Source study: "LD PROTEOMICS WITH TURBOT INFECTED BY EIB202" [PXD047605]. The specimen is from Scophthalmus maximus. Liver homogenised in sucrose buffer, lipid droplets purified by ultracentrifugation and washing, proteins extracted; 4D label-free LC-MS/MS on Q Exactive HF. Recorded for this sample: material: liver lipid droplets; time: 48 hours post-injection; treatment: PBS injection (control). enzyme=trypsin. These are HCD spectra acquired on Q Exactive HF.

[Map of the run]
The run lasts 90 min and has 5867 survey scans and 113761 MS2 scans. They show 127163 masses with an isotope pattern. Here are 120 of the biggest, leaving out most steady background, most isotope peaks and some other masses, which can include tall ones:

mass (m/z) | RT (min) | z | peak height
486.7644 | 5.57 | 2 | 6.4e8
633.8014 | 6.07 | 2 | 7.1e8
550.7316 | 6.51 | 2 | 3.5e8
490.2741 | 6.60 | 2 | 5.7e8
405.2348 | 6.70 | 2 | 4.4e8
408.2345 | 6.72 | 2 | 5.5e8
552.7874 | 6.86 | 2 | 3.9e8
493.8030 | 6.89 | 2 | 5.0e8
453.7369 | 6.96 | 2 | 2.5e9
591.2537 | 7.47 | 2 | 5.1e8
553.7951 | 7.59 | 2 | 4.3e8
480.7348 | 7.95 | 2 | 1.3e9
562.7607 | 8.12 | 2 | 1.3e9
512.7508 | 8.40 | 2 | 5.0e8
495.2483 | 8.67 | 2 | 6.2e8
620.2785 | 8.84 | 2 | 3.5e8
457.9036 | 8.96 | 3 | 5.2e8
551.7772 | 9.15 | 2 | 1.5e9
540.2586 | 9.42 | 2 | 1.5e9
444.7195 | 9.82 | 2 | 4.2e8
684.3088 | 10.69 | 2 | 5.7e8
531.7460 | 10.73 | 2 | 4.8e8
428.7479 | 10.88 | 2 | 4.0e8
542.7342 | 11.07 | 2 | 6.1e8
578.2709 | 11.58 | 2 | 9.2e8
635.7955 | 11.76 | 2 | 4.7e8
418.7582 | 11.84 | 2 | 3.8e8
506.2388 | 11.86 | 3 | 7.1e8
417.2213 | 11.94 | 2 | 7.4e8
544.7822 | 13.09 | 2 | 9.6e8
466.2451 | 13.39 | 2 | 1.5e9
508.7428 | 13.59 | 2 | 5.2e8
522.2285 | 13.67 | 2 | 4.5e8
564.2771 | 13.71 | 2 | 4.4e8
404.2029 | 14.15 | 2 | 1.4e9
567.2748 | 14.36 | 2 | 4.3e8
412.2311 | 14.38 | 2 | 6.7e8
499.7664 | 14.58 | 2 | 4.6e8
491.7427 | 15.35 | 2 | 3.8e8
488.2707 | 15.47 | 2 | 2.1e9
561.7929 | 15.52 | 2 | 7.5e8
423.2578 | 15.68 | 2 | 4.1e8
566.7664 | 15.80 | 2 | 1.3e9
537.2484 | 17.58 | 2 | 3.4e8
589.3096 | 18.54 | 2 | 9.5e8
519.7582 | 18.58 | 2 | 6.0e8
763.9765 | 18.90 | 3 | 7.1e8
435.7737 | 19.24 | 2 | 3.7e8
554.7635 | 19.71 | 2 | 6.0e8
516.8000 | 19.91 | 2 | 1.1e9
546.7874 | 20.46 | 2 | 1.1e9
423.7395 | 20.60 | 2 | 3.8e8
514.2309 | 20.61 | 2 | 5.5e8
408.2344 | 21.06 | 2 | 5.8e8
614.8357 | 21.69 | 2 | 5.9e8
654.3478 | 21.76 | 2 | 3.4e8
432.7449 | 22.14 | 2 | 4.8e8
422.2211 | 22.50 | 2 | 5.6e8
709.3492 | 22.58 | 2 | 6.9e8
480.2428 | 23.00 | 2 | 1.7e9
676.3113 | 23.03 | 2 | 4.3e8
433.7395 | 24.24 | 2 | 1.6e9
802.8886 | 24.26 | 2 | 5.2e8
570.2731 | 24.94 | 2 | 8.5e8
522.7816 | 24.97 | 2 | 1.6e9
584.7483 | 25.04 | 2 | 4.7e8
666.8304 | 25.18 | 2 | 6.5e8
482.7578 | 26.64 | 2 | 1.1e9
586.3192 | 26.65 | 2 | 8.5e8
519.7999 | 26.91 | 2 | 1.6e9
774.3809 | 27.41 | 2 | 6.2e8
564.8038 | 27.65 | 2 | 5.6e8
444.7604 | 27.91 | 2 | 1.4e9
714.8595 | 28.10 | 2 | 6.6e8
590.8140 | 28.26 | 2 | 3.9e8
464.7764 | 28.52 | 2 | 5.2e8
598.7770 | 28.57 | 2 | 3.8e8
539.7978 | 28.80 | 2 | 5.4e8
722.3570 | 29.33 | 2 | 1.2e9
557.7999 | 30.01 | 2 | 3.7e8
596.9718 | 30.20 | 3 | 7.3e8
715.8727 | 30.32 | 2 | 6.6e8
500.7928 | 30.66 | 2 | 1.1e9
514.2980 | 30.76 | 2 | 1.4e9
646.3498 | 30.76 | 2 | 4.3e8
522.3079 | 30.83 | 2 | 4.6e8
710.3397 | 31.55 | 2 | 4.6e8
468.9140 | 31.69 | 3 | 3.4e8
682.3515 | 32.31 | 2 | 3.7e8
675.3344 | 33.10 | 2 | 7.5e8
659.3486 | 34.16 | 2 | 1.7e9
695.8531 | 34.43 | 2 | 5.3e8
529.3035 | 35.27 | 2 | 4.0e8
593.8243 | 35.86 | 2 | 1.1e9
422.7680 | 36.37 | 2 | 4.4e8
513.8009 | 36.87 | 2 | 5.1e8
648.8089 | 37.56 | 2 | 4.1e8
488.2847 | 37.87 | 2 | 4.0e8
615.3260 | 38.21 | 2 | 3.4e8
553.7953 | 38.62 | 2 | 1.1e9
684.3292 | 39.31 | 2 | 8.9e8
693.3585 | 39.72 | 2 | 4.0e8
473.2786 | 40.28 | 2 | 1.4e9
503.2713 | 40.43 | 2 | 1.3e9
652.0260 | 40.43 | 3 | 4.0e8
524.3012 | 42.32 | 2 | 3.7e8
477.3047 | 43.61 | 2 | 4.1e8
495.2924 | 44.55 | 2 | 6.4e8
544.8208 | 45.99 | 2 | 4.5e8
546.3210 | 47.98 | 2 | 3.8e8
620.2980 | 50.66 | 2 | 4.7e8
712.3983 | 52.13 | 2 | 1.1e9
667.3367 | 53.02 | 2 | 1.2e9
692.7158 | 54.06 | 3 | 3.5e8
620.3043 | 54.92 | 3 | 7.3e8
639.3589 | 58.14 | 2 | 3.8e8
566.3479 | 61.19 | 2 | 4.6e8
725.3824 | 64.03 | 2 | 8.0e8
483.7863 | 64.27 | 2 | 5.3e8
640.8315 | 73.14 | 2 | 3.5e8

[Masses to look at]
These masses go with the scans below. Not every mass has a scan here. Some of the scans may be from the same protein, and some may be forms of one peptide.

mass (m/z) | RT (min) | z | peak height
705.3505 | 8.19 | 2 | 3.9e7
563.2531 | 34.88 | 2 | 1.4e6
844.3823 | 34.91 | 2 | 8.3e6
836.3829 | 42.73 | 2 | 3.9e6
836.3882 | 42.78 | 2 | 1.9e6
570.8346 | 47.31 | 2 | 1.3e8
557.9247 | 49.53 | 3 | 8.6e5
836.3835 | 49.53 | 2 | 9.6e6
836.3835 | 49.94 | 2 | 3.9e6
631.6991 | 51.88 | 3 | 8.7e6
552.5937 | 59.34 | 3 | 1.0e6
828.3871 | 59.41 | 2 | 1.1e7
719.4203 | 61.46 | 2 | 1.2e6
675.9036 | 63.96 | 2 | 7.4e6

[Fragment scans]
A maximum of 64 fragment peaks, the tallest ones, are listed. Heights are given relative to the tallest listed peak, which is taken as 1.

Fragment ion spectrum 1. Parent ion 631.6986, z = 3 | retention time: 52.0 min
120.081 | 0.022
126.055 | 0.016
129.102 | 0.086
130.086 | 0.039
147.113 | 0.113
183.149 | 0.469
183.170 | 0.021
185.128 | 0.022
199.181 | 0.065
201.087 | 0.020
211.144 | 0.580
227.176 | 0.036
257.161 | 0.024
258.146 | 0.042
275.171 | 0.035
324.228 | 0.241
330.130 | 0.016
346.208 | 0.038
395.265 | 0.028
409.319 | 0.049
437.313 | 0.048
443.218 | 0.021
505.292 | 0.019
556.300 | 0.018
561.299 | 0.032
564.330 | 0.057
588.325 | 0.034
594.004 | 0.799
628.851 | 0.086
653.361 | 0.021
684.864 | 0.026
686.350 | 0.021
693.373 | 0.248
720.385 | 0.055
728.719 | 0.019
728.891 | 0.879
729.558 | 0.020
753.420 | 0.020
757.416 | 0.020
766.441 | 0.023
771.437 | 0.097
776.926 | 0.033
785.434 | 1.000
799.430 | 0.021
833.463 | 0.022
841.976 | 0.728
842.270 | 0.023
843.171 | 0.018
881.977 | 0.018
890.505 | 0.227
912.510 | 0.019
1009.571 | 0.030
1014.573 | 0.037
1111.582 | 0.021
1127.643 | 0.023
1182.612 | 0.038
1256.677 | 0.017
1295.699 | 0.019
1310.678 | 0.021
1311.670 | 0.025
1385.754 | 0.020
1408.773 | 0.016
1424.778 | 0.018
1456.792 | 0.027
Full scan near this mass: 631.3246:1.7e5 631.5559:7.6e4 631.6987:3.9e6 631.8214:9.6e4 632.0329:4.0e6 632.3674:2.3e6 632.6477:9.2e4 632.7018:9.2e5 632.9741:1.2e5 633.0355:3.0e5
Interpretation: LPLIAEEISRPLSQAQK
Match confidence: confident
Protein: Flotillin (flot1b, A0A2U9AXL7)
Fragment ions: 785.43 y14++, 728.89 y13++, 594.00 y16+++, 841.98 y15++, 211.14 b2, 183.15 a2, 693.37 y12++, 324.23 b3, 890.51 y16++, 147.11 y1, 771.44 y7, 628.85 y11++, 129.10 y1-H2O, 199.18 LI-CO internal, 564.33 y10++, 720.39 y13-NH3++, 409.32 a4, 437.31 b4, 258.15 y2-NH3, 130.09 y1-NH3, 346.21 y3, 1014.57 y9, 227.18 LI internal, 275.17 y2, 776.93 y14-NH3++, 561.30 y5, 395.27 PLIA internal, 684.86 y12-NH3++, 257.16 y2-H2O, 766.44 b7, 185.13 IA internal, 833.46 y15-NH3++, 753.42 y7-H2O, 201.09 AE internal, 330.13 AEE internal

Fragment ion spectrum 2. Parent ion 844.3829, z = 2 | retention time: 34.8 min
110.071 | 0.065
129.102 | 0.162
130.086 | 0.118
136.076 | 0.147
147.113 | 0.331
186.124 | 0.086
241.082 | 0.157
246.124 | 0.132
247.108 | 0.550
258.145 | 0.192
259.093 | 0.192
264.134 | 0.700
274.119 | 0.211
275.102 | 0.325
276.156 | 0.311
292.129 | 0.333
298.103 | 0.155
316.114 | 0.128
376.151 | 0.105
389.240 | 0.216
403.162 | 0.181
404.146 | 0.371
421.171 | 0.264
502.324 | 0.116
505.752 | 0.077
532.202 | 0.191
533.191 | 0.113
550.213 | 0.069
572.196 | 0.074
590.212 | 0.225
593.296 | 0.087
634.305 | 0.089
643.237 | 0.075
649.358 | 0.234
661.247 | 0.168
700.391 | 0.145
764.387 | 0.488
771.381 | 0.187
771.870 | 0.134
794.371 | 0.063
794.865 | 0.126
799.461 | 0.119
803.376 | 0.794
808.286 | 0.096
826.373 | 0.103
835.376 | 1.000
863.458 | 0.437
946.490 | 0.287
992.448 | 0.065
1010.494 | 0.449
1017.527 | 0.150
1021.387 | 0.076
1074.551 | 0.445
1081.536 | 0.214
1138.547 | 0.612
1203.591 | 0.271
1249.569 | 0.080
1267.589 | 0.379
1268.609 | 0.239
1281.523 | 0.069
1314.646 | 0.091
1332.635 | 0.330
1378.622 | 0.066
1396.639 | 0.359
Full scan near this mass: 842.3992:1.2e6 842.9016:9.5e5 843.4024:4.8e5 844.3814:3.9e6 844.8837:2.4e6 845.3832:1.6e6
Interpretation: QYEEGAM(ox)VDM(ox)LLEK
Match confidence: confident
Protein: Flotillin (flot1b, A0A2U9AXL7)
Fragment ions: 835.38 prec-H2O++, 264.13 a2, 1138.55 y10, 764.39 y6, 1010.49 y8, 1074.55 y10-CH4SO, 863.46 y7, 1267.59 y11, 404.15 b3-NH3, 1396.64 y12, 292.13 b2, 147.11 y1, 1332.64 y12-CH4SO, 275.10 b2-NH3, 276.16 y2, 946.49 y8-CH4SO, 1203.59 y11-CH4SO, 421.17 b3, 649.36 y5, 590.21 b5-NH3, 389.24 y3, 1081.54 y9, 274.12 b2-H2O, 259.09 EE internal, 258.15 y2-H2O, 532.20 b4-H2O, 403.16 b3-H2O, 661.25 b6-NH3, 129.10 y1-H2O, 241.08 EE-H2O internal, 298.10 EEG-H2O internal, 1017.53 y9-CH4SO, 136.08 imm(Y), 700.39 y6-CH4SO, 316.11 EEG internal, 799.46 y7-CH4SO, 130.09 y1-NH3, 502.32 y4, 533.19 b4-NH3, 376.15 DM(ox)L internal, 808.29 b7-NH3, 634.31 y11++, 1249.57 y11-H2O, 505.75 y8++, 1021.39 b9-H2O, 1281.52 b11-H2O, 550.21 b4, 1378.62 y12-H2O

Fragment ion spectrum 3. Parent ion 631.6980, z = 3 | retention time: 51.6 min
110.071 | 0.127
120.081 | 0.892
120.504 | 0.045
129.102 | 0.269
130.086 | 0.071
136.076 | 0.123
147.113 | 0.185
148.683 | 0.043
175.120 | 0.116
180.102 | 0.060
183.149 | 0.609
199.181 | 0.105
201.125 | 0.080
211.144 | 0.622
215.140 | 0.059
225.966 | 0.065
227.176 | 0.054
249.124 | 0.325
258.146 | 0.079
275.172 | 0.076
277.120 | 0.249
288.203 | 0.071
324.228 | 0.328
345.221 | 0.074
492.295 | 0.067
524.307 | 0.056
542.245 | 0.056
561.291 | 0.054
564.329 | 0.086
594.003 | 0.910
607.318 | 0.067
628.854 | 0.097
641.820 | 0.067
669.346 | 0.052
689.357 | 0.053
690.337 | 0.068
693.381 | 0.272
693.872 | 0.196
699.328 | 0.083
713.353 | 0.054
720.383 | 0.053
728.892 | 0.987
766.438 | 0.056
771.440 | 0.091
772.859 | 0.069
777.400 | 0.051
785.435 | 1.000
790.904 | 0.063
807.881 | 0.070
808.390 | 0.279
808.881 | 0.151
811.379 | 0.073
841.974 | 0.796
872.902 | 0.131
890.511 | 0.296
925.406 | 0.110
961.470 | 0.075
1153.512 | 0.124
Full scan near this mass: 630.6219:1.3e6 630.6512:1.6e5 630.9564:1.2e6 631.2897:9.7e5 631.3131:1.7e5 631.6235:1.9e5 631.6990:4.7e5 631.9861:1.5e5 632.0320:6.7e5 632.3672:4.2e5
The same precursor as scan 1 and at about the same time. Recurring here: scan 1's y10++, y11++, y12++, y13++, y14++, y15++, y16++ and y16+++.
Interpretation: LPLIAEEISRPLSQAQK
Match confidence: confident
Protein: Flotillin (flot1b, A0A2U9AXL7)
Fragment ions: 785.44 y14++, 728.89 y13++, 594.00 y16+++, 841.97 y15++, 211.14 b2, 183.15 a2, 324.23 b3, 890.51 y16++, 693.38 y12++, 129.10 y1-H2O, 147.11 y1, 199.18 LI-CO internal, 628.85 y11++, 771.44 y7, 564.33 y10++, 201.13 IS internal, 258.15 y2-NH3, 275.17 y2, 130.09 y1-NH3, 766.44 b7, 524.31 PLIAE internal, 227.18 LI internal, 561.29 y5, 720.38 y13-NH3++

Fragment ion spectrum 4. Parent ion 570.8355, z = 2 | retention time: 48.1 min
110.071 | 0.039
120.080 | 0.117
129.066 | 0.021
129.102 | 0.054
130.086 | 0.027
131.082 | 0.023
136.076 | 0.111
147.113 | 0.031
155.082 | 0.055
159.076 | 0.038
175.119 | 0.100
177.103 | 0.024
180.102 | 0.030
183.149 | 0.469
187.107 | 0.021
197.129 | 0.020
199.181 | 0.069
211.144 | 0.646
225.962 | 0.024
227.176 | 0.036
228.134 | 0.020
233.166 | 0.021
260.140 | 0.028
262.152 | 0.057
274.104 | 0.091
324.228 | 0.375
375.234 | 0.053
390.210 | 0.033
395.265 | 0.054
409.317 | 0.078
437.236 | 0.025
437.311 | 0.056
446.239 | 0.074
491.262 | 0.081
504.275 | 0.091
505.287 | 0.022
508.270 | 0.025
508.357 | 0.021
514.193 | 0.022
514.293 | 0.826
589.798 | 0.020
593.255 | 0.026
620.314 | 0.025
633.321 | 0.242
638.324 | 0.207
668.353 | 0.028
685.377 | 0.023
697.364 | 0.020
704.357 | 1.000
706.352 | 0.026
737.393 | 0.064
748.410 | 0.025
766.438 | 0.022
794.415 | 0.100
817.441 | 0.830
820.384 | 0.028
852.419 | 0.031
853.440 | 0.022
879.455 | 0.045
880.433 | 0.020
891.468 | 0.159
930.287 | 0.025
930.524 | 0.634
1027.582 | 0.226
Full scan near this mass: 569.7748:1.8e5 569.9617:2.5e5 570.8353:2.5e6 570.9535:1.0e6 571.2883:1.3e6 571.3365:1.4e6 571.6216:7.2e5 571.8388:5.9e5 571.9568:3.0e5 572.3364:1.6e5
Relative to scan 3, this peptide measures about 752.42 Da lighter. Shared peaks include scan 3's b2, b3 and b7. Moved by the same mass, divided by the ion's charge: scan 3's y16++ to 514.29 (y9++ here).
Interpretation: LPLIAEEISR
Match confidence: confident
Protein: Flotillin (flot1b, A0A2U9AXL7)
Fragment ions: 704.36 y6, 817.44 y7, 514.29 y9++, 211.14 b2, 930.52 y8, 183.15 a2, 324.23 b3, 633.32 y5, 1027.58 y9, 175.12 y1, 504.28 y4, 409.32 a4, 199.18 LI-CO internal, 262.15 y2, 437.31 b4, 395.27 PLIA internal, 375.23 y3, 227.18 LI internal, 766.44 b7, 505.29 y9-H2O++

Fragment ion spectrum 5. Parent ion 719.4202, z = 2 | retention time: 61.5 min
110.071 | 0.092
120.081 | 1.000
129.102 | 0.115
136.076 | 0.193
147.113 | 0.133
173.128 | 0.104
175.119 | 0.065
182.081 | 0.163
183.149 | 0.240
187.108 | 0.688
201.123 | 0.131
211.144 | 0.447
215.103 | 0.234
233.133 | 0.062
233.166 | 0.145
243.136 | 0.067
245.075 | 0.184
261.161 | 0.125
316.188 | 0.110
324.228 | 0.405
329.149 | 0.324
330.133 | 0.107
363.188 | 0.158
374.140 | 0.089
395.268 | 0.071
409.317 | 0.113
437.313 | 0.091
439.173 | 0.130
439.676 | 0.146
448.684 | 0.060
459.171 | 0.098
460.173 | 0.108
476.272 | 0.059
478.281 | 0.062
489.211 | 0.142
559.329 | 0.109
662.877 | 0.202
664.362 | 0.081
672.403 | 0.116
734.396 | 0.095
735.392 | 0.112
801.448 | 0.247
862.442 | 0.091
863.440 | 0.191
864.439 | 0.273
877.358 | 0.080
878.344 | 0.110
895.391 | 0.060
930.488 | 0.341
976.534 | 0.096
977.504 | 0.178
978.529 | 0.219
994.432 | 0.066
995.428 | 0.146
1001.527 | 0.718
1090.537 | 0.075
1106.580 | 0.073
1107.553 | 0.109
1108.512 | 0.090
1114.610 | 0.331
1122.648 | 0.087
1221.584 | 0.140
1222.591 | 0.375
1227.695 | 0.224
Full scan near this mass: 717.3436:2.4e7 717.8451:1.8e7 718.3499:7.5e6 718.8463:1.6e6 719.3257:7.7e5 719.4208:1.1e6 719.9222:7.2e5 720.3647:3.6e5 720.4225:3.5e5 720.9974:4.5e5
Against scan 4, this peptide measures about 297.17 Da heavier. The peaks in common include scan 4's b2, b3 and b4. Moved by the same mass: that scan's y3 to 672.40 (y6 here), y4 to 801.45 (y7 here), y5 to 930.49 (y8 here), y6 to 1001.53 (y9 here), y7 to 1114.61 (y10 here).
Interpretation: LPLIAEEISRPLS
Match confidence: confident
Protein: Flotillin (flot1b, A0A2U9AXL7)
Fragment ions: 1001.53 y9, 211.14 b2, 324.23 b3, 930.49 y8, 1114.61 y10, 801.45 y7, 183.15 a2, 1227.70 y11, 662.88 y12++, 201.12 y2-H2O, 672.40 y6, 409.32 a4, 316.19 y3, 437.31 b4, 1122.65 b10, 395.27 PLIA internal

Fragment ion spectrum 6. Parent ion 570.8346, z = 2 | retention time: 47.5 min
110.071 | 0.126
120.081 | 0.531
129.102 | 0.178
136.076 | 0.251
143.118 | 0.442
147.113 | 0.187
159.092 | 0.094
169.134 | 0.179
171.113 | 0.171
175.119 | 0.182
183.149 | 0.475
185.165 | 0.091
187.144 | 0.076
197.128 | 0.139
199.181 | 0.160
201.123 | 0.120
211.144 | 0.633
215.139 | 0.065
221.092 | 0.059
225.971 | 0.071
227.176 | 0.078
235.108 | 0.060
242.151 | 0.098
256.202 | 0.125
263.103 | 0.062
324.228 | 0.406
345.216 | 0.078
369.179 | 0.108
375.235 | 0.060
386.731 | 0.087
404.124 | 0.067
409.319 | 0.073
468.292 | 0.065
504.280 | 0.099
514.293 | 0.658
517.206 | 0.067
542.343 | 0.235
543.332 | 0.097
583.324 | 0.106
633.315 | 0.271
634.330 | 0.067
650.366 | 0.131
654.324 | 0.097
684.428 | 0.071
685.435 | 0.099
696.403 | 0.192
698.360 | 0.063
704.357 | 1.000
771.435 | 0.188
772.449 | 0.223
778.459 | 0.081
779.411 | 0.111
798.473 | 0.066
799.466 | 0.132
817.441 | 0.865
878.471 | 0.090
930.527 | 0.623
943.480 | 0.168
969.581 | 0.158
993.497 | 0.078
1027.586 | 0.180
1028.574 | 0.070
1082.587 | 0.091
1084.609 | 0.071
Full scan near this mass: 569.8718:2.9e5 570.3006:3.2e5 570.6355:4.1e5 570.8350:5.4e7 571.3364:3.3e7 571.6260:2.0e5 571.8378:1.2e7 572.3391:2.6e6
Same precursor as scan 4. Shared peaks include that scan's y3, y4, y5, y6, y7, y8, y9 and y9++.
Interpretation: LPLIAEEISR
Match confidence: confident
Protein: Flotillin (flot1b, A0A2U9AXL7)
Fragment ions: 704.36 y6, 817.44 y7, 514.29 y9++, 211.14 b2, 930.53 y8, 183.15 a2, 324.23 b3, 633.32 y5, 175.12 y1, 1027.59 y9, 199.18 LI-CO internal, 201.12 IS internal, 504.28 y4, 227.18 LI internal, 375.24 y3

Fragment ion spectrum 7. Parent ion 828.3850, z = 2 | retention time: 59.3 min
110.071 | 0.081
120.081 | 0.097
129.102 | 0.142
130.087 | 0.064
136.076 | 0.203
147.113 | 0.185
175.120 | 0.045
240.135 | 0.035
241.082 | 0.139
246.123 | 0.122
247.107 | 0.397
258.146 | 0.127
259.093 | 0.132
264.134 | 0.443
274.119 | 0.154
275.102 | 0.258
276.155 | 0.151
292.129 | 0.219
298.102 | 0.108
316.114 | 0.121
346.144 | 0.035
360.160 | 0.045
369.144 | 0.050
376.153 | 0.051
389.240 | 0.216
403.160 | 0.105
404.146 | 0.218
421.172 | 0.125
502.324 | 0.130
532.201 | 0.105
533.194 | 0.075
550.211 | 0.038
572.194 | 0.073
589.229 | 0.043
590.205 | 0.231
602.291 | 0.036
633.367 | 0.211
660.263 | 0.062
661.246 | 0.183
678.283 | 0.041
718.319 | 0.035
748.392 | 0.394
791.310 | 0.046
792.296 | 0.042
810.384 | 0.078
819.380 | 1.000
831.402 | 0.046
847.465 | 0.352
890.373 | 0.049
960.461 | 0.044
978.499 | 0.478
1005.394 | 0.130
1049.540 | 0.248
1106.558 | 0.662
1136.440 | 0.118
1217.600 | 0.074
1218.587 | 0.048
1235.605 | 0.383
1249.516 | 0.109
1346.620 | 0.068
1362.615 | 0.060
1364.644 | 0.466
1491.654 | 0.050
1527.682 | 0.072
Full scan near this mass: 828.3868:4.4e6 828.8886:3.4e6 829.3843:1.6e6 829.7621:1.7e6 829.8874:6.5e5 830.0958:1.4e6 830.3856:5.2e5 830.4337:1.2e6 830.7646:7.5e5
Compared with scan 2, the neutral mass is about 32.00 Da lighter. The peaks in common include scan 2's b2, b3, b4, y1, y2, y3 and y4. Shifted by that mass: scan 2's y8 to 978.50, y9 to 1049.54, y10 to 1106.56, y11 to 1235.61, y12 to 1364.64.
Interpretation: QYEEGAMVDMLLEK
Match confidence: confident
Protein: Flotillin (flot1b, A0A2U9AXL7)
Fragment ions: 819.38 prec-H2O++, 1106.56 y10, 978.50 y8, 1364.64 y12, 264.13 a2, 748.39 y6, 1235.61 y11, 847.47 y7, 275.10 b2-NH3, 1049.54 y9, 590.21 b5-NH3, 292.13 b2, 404.15 b3-NH3, 389.24 y3, 633.37 y5, 136.08 imm(Y), 147.11 y1, 661.25 b6-NH3, 274.12 b2-H2O, 276.16 y2, 129.10 y1-H2O, 241.08 EE-H2O internal, 259.09 EE internal, 1005.39 b9-H2O, 502.32 y4, 258.15 y2-H2O, 421.17 b3, 316.11 EEG internal, 1136.44 b10-H2O, 1249.52 b11-H2O, 298.10 EEG-H2O internal, 403.16 b3-H2O, 532.20 b4-H2O, 1217.60 y11-H2O, 130.09 y1-NH3, 660.26 b6-H2O, 1362.62 b12-H2O, 1491.65 b13-H2O, 890.37 b8-H2O, 791.31 b7-H2O, 360.16 DML internal, 589.23 b5-H2O, 550.21 b4, 346.14 MVD internal

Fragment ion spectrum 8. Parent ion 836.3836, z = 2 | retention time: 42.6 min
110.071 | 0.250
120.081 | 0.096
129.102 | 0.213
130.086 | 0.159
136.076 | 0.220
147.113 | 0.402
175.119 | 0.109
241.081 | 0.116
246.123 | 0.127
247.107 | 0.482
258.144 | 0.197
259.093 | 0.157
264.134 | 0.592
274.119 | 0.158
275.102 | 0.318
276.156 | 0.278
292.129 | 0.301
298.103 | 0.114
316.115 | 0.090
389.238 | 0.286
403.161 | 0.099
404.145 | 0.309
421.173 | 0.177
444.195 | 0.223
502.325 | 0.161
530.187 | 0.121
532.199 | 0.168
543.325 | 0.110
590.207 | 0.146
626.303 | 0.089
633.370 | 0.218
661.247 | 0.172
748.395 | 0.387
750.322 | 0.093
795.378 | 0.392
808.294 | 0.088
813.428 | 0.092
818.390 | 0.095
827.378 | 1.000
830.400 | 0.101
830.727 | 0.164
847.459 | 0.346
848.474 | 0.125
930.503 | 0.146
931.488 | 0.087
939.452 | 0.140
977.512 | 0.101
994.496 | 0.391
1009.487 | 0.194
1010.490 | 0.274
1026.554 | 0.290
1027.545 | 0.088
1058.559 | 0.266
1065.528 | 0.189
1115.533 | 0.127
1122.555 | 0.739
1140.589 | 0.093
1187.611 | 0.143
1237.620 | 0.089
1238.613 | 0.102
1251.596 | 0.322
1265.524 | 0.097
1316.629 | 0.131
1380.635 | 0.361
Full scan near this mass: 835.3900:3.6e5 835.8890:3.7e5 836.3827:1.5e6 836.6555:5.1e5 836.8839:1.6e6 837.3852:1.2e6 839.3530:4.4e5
Against scan 2, this peptide measures about 16.00 Da lighter. Shared peaks include scan 2's b2, b3, y1, y2, y3 and y4. Moved by the same mass: scan 2's y5 to 633.37, y6 to 748.40, y7 to 847.46, y8 to 994.50, y9 to 1065.53.
Interpretation: QYEEGAM(ox)VDMLLEK
Match confidence: confident
Protein: Flotillin (flot1b, A0A2U9AXL7)
Fragment ions: 827.38 prec-H2O++, 1122.56 y10, 264.13 a2, 147.11 y1, 994.50 y8, 748.40 y6, 1380.64 y12, 847.46 y7, 1251.60 y11, 275.10 b2-NH3, 404.15 b3-NH3, 292.13 b2, 389.24 y3, 276.16 y2, 1058.56 y10-CH4SO, 136.08 imm(Y), 633.37 y5, 129.10 y1-H2O, 258.14 y2-H2O, 1065.53 y9, 421.17 b3, 661.25 b6-NH3, 532.20 b4-H2O, 502.33 y4, 130.09 y1-NH3, 274.12 b2-H2O, 259.09 EE internal, 590.21 b5-NH3, 930.50 y8-CH4SO, 241.08 EE-H2O internal, 298.10 EEG-H2O internal, 403.16 b3-H2O, 1265.52 b11-H2O, 316.12 EEG internal, 626.30 y11++, 808.29 b7-NH3

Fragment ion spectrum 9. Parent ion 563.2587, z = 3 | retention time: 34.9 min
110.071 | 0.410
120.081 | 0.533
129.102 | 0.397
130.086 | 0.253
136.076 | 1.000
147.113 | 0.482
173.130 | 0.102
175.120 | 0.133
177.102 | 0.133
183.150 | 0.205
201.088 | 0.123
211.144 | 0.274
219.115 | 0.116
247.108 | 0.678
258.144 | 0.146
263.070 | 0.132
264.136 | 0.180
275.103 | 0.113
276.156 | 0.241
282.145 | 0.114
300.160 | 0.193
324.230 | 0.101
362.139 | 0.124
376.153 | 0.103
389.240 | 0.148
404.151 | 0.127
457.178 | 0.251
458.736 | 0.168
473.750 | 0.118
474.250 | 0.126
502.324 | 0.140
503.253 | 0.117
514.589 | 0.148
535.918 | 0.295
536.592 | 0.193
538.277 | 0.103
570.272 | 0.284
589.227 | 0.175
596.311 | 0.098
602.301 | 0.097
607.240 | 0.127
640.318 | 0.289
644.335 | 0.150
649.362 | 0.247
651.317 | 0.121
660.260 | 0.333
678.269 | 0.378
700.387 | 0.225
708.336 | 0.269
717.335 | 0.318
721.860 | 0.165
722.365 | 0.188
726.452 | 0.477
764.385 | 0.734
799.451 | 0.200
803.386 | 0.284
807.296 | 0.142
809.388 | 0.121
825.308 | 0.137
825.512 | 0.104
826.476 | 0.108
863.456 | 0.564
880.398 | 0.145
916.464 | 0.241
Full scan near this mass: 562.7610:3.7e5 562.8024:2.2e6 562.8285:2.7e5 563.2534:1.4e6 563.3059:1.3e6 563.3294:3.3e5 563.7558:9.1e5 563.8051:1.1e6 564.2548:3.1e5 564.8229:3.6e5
Same neutral mass as scan 2, in a different charge state and at about the same time. The peaks in common include that scan's y1, y2, y3, y4, y5, y6 and y7.
Interpretation: QYEEGAM(ox)VDM(ox)LLEK
Match confidence: confident
Protein: Flotillin (flot1b, A0A2U9AXL7)
Fragment ions: 136.08 imm(Y), 764.39 y6, 863.46 y7, 147.11 y1, 129.10 y1-H2O, 678.27 b6, 660.26 b6-H2O, 130.09 y1-NH3, 649.36 y5, 276.16 y2, 700.39 y6-CH4SO, 799.45 y7-CH4SO, 264.14 a2, 589.23 b5-H2O, 389.24 y3, 258.14 y2-H2O, 807.30 b7-H2O, 502.32 y4, 825.31 b7, 607.24 b5, 362.14 M(ox)VD internal, 503.25 M(ox)LLE internal, 275.10 b2-NH3, 376.15 DM(ox)L internal

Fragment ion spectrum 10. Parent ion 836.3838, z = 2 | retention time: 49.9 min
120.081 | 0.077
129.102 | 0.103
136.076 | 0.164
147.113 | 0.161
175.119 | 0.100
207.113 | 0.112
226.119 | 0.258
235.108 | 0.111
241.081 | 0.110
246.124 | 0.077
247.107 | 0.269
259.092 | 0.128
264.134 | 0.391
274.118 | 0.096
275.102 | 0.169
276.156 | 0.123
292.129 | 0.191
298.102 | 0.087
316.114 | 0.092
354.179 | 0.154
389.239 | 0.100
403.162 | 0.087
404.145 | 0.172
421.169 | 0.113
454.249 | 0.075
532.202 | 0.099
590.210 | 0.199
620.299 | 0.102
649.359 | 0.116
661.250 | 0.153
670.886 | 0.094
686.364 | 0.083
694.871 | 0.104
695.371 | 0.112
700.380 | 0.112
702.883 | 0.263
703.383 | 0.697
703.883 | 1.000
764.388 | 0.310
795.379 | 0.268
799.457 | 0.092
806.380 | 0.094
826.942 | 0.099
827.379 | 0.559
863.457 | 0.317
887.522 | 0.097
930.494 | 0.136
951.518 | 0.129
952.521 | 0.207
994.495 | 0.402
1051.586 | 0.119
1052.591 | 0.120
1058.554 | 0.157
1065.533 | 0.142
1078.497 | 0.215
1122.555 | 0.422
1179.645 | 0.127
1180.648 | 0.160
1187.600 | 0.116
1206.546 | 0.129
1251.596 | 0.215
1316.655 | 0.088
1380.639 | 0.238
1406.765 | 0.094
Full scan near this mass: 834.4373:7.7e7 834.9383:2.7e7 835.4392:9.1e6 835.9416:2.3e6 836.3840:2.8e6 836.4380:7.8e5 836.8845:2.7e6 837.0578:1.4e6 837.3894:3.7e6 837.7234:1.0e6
The same precursor as scan 8, but 7 min later. A modification may sit on another residue here, which would move the fragments between the two sites. Recurring here: scan 8's y1, y2, y3, y8, y9, y10, y11 and y12.
Interpretation: QYEEGAMVDM(ox)LLEK
Match confidence: confident
Protein: Flotillin (flot1b, A0A2U9AXL7)
Fragment ions: 827.38 prec-H2O++, 1122.56 y10, 994.50 y8, 264.13 a2, 863.46 y7, 764.39 y6, 1380.64 y12, 1251.60 y11, 590.21 b5-NH3, 292.13 b2, 404.15 b3-NH3, 275.10 b2-NH3, 136.08 imm(Y), 147.11 y1, 1058.55 y10-CH4SO, 661.25 b6-NH3, 1065.53 y9, 930.49 y8-CH4SO, 259.09 EE internal, 276.16 y2, 1187.60 y11-CH4SO, 649.36 y5, 421.17 b3, 241.08 EE-H2O internal, 129.10 y1-H2O, 389.24 y3, 532.20 b4-H2O, 274.12 b2-H2O, 316.11 EEG internal, 799.46 y7-CH4SO, 298.10 EEG-H2O internal, 403.16 b3-H2O
Probable second peptide in the scan: GDAQAYVELNELQGNTWQETSR (3+, m/z 837.06): 175.12 y1, 620.30 y5, 806.38 y6, 1078.50 y9, 1206.55 y10

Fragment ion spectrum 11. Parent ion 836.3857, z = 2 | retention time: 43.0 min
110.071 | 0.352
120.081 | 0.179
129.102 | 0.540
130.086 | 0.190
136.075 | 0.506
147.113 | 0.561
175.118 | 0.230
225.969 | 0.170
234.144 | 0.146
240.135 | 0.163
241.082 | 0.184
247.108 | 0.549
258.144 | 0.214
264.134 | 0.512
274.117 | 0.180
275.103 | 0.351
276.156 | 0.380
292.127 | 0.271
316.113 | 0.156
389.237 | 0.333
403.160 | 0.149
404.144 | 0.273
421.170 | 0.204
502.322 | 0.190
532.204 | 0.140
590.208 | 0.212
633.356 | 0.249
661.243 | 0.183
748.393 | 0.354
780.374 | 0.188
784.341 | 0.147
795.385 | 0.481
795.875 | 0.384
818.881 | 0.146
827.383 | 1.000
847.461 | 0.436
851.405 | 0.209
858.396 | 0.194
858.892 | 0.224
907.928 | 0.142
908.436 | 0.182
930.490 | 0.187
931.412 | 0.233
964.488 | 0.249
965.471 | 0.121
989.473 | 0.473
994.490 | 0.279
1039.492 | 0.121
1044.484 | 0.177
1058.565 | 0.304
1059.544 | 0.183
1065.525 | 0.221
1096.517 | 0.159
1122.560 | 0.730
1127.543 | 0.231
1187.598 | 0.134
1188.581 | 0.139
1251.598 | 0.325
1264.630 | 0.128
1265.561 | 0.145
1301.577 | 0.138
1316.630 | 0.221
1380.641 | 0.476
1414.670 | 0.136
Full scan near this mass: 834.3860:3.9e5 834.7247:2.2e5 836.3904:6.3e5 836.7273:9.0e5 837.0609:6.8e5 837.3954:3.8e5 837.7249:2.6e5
The same precursor as scan 10, but 7 min earlier. A modification may sit on another residue here, which would move the fragments between the two sites. Shared peaks include that scan's y1, y2, y3, y8, y9, y10, y11 and y12.
Interpretation: QYEEGAM(ox)VDMLLEK
Match confidence: confident
Protein: Flotillin (flot1b, A0A2U9AXL7)
Fragment ions: 827.38 prec-H2O++, 1122.56 y10, 147.11 y1, 129.10 y1-H2O, 264.13 a2, 136.08 imm(Y), 1380.64 y12, 847.46 y7, 276.16 y2, 748.39 y6, 275.10 b2-NH3, 389.24 y3, 1251.60 y11, 994.49 y8, 404.14 b3-NH3, 292.13 b2, 633.36 y5, 1065.53 y9, 1316.63 y12-CH4SO, 258.14 y2-H2O, 590.21 b5-NH3, 421.17 b3, 130.09 y1-NH3, 502.32 y4, 930.49 y8-CH4SO, 661.24 b6-NH3, 274.12 b2-H2O, 316.11 EEG internal, 403.16 b3-H2O, 532.20 b4-H2O, 1187.60 y11-CH4SO

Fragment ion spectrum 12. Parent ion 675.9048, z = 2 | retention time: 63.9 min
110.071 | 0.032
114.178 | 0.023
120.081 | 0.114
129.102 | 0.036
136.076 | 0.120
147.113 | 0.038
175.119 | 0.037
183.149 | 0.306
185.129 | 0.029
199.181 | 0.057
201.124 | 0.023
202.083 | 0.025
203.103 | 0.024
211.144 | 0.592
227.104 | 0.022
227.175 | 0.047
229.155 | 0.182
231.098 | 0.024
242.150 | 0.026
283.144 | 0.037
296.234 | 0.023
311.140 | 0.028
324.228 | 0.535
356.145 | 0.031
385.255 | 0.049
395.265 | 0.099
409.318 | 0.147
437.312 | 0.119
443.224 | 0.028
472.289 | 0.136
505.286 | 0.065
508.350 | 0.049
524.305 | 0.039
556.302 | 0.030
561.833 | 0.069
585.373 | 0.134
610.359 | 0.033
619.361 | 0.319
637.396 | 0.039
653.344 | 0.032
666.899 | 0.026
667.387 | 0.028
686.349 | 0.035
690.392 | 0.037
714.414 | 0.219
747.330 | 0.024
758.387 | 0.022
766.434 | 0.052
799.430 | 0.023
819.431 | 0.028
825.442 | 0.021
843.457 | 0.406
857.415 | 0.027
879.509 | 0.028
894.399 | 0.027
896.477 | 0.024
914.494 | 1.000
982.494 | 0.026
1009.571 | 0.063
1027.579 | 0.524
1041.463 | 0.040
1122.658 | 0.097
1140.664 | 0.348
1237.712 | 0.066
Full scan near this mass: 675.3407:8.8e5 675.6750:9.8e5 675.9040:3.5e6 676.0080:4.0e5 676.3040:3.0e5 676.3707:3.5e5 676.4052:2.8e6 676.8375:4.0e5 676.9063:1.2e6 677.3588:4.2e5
Against scan 5, the neutral mass is about 87.03 Da lighter. The peaks in common include that scan's b2, b3, b4 and b10. Shifted by that mass: scan 5's y3 to 229.16 (y2 here), y6 to 585.37 (y5 here), y7 to 714.41 (y6 here), y8 to 843.46 (y7 here), y9 to 914.49 (y8 here).
Interpretation: LPLIAEEISRPL
Match confidence: confident
Protein: Flotillin (flot1b, A0A2U9AXL7)
Fragment ions: 914.49 y8, 211.14 b2, 324.23 b3, 1027.58 y9, 843.46 y7, 1140.66 y10, 619.36 y11++, 183.15 a2, 714.41 y6, 229.16 y2, 409.32 a4, 472.29 y4, 585.37 y5, 437.31 b4, 395.27 PLIA internal, 1122.66 b10, 561.83 b10++, 1237.71 y11, 505.29 y9-H2O++, 1009.57 y9-H2O, 199.18 LI-CO internal, 766.43 b7, 385.26 y3, 508.35 b5, 227.18 LI internal, 637.40 b6, 524.31 PLIAE internal, 610.36 b11++, 185.13 IA internal, 667.39 prec-NH3++, 666.90 prec-H2O++, 896.48 y8-H2O, 296.23 a3, 201.12 IS internal, 825.44 y7-H2O

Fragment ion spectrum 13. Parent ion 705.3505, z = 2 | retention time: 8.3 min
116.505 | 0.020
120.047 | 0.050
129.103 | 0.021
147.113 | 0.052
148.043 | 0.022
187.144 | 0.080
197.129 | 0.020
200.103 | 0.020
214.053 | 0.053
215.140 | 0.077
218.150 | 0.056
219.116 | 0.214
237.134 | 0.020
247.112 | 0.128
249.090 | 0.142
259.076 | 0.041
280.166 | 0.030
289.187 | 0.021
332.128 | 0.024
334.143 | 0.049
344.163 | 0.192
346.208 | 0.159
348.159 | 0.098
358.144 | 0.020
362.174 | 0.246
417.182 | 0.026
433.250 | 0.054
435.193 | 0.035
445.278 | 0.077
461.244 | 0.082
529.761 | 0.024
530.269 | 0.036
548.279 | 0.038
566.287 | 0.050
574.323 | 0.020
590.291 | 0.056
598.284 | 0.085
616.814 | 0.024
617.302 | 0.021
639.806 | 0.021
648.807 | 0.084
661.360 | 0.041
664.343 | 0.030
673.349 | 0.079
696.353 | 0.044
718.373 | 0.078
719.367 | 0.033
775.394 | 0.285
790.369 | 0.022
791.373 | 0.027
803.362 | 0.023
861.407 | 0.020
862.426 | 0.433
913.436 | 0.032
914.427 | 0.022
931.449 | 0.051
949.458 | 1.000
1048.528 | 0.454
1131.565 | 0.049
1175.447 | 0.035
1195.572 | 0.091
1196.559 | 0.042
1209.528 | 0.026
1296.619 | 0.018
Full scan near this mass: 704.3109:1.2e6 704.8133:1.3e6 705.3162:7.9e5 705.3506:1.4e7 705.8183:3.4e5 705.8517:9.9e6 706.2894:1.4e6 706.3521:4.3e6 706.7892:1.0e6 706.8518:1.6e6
Interpretation: ITM(ox)VSSGGSEVGAAK
Match confidence: confident
Protein: Flotillin (flot1b, A0A2U9AXL7)
Fragment ions: 949.46 y11, 1048.53 y12, 862.43 y10, 775.39 y9, 362.17 b3, 219.12 M(ox)V-CO internal, 344.16 b3-H2O, 346.21 y4, 249.09 TM(ox) internal, 247.11 M(ox)V internal, 348.16 TM(ox)V internal, 1195.57 y13, 598.28 y13++, 648.81 y14++, 461.24 b4, 187.14 a2, 673.35 prec-CH4SO++, 718.37 y8, 445.28 y5, 215.14 b2, 218.15 y2, 433.25 a4, 147.11 y1, 931.45 y11-H2O, 566.29 y13-CH4SO++, 334.14 M(ox)VS internal, 1131.57 y13-CH4SO, 696.35 prec-H2O++, 548.28 b5, 530.27 b5-H2O, 435.19 TM(ox)VS internal, 616.81 y14-CH4SO++, 617.30 b6-H2O, 639.81 y14-H2O++, 129.10 y1-H2O, 289.19 y3, 197.13 b2-H2O, 574.32 y6, 200.10 GAA internal, 1296.62 y14

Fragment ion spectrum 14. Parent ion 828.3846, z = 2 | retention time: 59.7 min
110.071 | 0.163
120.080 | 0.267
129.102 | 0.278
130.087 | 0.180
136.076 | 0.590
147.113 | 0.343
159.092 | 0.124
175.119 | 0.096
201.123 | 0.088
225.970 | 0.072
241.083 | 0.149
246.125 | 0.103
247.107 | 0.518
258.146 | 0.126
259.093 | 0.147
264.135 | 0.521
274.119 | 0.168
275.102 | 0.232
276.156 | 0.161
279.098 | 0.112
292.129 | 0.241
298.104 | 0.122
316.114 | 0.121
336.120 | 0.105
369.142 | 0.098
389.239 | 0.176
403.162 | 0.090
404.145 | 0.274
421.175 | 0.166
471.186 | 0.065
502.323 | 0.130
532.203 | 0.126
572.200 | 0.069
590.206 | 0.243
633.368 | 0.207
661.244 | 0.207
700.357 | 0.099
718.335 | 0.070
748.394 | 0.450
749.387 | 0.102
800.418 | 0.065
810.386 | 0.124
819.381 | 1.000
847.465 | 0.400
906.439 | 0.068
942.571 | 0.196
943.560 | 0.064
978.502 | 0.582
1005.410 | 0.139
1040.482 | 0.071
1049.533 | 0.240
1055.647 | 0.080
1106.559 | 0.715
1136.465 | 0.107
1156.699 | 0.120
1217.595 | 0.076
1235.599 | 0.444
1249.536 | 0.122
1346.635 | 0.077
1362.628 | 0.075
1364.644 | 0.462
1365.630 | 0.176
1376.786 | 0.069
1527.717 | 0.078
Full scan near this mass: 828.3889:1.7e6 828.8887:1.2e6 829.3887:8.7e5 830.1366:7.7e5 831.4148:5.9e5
Same precursor as scan 7 and at about the same time. Shared peaks include that scan's y5, y6, y7, y8, y9, y10, y11 and y12.
Interpretation: QYEEGAMVDMLLEK
Match confidence: confident
Protein: Flotillin (flot1b, A0A2U9AXL7)
Fragment ions: 819.38 prec-H2O++, 1106.56 y10, 136.08 imm(Y), 978.50 y8, 264.14 a2, 1364.64 y12, 748.39 y6, 1235.60 y11, 847.47 y7, 147.11 y1, 129.10 y1-H2O, 404.15 b3-NH3, 590.21 b5-NH3, 292.13 b2, 1049.53 y9, 275.10 b2-NH3, 633.37 y5, 661.24 b6-NH3, 130.09 y1-NH3, 389.24 y3, 274.12 b2-H2O, 421.18 b3, 276.16 y2, 241.08 EE-H2O internal, 259.09 EE internal, 1005.41 b9-H2O, 502.32 y4, 258.15 y2-H2O, 532.20 b4-H2O, 1249.54 b11-H2O, 298.10 EEG-H2O internal, 316.11 EEG internal, 403.16 b3-H2O, 1527.72 y13, 1346.64 y12-H2O, 1217.60 y11-H2O, 1362.63 b12-H2O

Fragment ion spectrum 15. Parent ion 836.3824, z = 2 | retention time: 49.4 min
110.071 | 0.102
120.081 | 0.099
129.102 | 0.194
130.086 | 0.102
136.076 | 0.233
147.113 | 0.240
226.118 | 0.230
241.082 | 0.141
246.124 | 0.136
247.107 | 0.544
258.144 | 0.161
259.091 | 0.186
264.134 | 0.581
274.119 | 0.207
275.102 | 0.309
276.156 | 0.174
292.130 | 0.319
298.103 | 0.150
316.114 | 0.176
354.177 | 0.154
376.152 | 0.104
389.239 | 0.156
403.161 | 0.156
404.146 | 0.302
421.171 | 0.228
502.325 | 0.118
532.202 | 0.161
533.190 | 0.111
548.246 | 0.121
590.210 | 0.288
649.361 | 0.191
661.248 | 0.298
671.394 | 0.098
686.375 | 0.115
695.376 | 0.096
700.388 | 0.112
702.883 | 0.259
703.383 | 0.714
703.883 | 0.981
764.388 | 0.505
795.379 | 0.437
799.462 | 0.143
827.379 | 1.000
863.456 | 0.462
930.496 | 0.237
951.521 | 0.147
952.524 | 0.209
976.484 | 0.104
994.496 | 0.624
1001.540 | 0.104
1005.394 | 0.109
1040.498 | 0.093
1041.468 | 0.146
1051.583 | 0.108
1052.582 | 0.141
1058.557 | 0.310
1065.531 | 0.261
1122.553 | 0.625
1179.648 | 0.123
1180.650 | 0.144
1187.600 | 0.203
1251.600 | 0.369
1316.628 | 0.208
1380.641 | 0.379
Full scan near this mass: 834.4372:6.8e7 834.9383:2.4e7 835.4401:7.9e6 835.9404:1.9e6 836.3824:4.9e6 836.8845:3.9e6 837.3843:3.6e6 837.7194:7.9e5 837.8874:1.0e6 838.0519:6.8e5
The same precursor as scan 8, but 7 min later. A modification may sit on another residue here, which would move the fragments between the two sites. The peaks in common include that scan's y2, y3, y4, y8, y9, y10, y11 and y12.
Interpretation: QYEEGAMVDM(ox)LLEK
Match confidence: confident
Protein: Flotillin (flot1b, A0A2U9AXL7)
Fragment ions: 827.38 prec-H2O++, 1122.55 y10, 994.50 y8, 264.13 a2, 764.39 y6, 863.46 y7, 1380.64 y12, 1251.60 y11, 292.13 b2, 1058.56 y10-CH4SO, 275.10 b2-NH3, 404.15 b3-NH3, 661.25 b6-NH3, 590.21 b5-NH3, 1065.53 y9, 147.11 y1, 930.50 y8-CH4SO, 136.08 imm(Y), 421.17 b3, 274.12 b2-H2O, 1187.60 y11-CH4SO, 129.10 y1-H2O, 649.36 y5, 259.09 EE internal, 316.11 EEG internal, 276.16 y2, 258.14 y2-H2O, 532.20 b4-H2O, 389.24 y3, 403.16 b3-H2O, 298.10 EEG-H2O internal, 799.46 y7-CH4SO, 241.08 EE-H2O internal, 502.33 y4, 700.39 y6-CH4SO, 533.19 b4-NH3, 1005.39 b9-H2O, 976.48 y8-H2O, 376.15 DM(ox)L internal, 1001.54 y9-CH4SO, 130.09 y1-NH3

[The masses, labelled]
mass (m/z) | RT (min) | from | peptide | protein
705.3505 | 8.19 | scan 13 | ITM(ox)VSSGGSEVGAAK | flot1b
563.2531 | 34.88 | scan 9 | QYEEGAM(ox)VDM(ox)LLEK | flot1b
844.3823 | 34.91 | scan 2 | QYEEGAM(ox)VDM(ox)LLEK | flot1b
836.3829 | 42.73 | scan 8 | QYEEGAM(ox)VDMLLEK | flot1b
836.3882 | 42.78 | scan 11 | QYEEGAM(ox)VDMLLEK | flot1b
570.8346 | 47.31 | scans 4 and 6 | LPLIAEEISR | flot1b
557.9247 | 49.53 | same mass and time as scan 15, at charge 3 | QYEEGAMVDM(ox)LLEK | flot1b
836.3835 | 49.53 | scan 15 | QYEEGAMVDM(ox)LLEK | flot1b
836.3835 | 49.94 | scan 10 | QYEEGAMVDM(ox)LLEK | flot1b
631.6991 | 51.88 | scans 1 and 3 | LPLIAEEISRPLSQAQK | flot1b
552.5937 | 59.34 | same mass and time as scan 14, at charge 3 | QYEEGAMVDMLLEK | flot1b
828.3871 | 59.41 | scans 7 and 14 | QYEEGAMVDMLLEK | flot1b
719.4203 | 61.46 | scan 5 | LPLIAEEISRPLS | flot1b
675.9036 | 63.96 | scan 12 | LPLIAEEISRPL | flot1b

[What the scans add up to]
- Scans 1, 2, 3, 4, 5, 6, 7, 8, 9, 10, 11, 12, 13, 14 and 15: 6 peptides of Flotillin (flot1b, A0A2U9AXL7). These scans cover residues 347-392 of its 427 residues.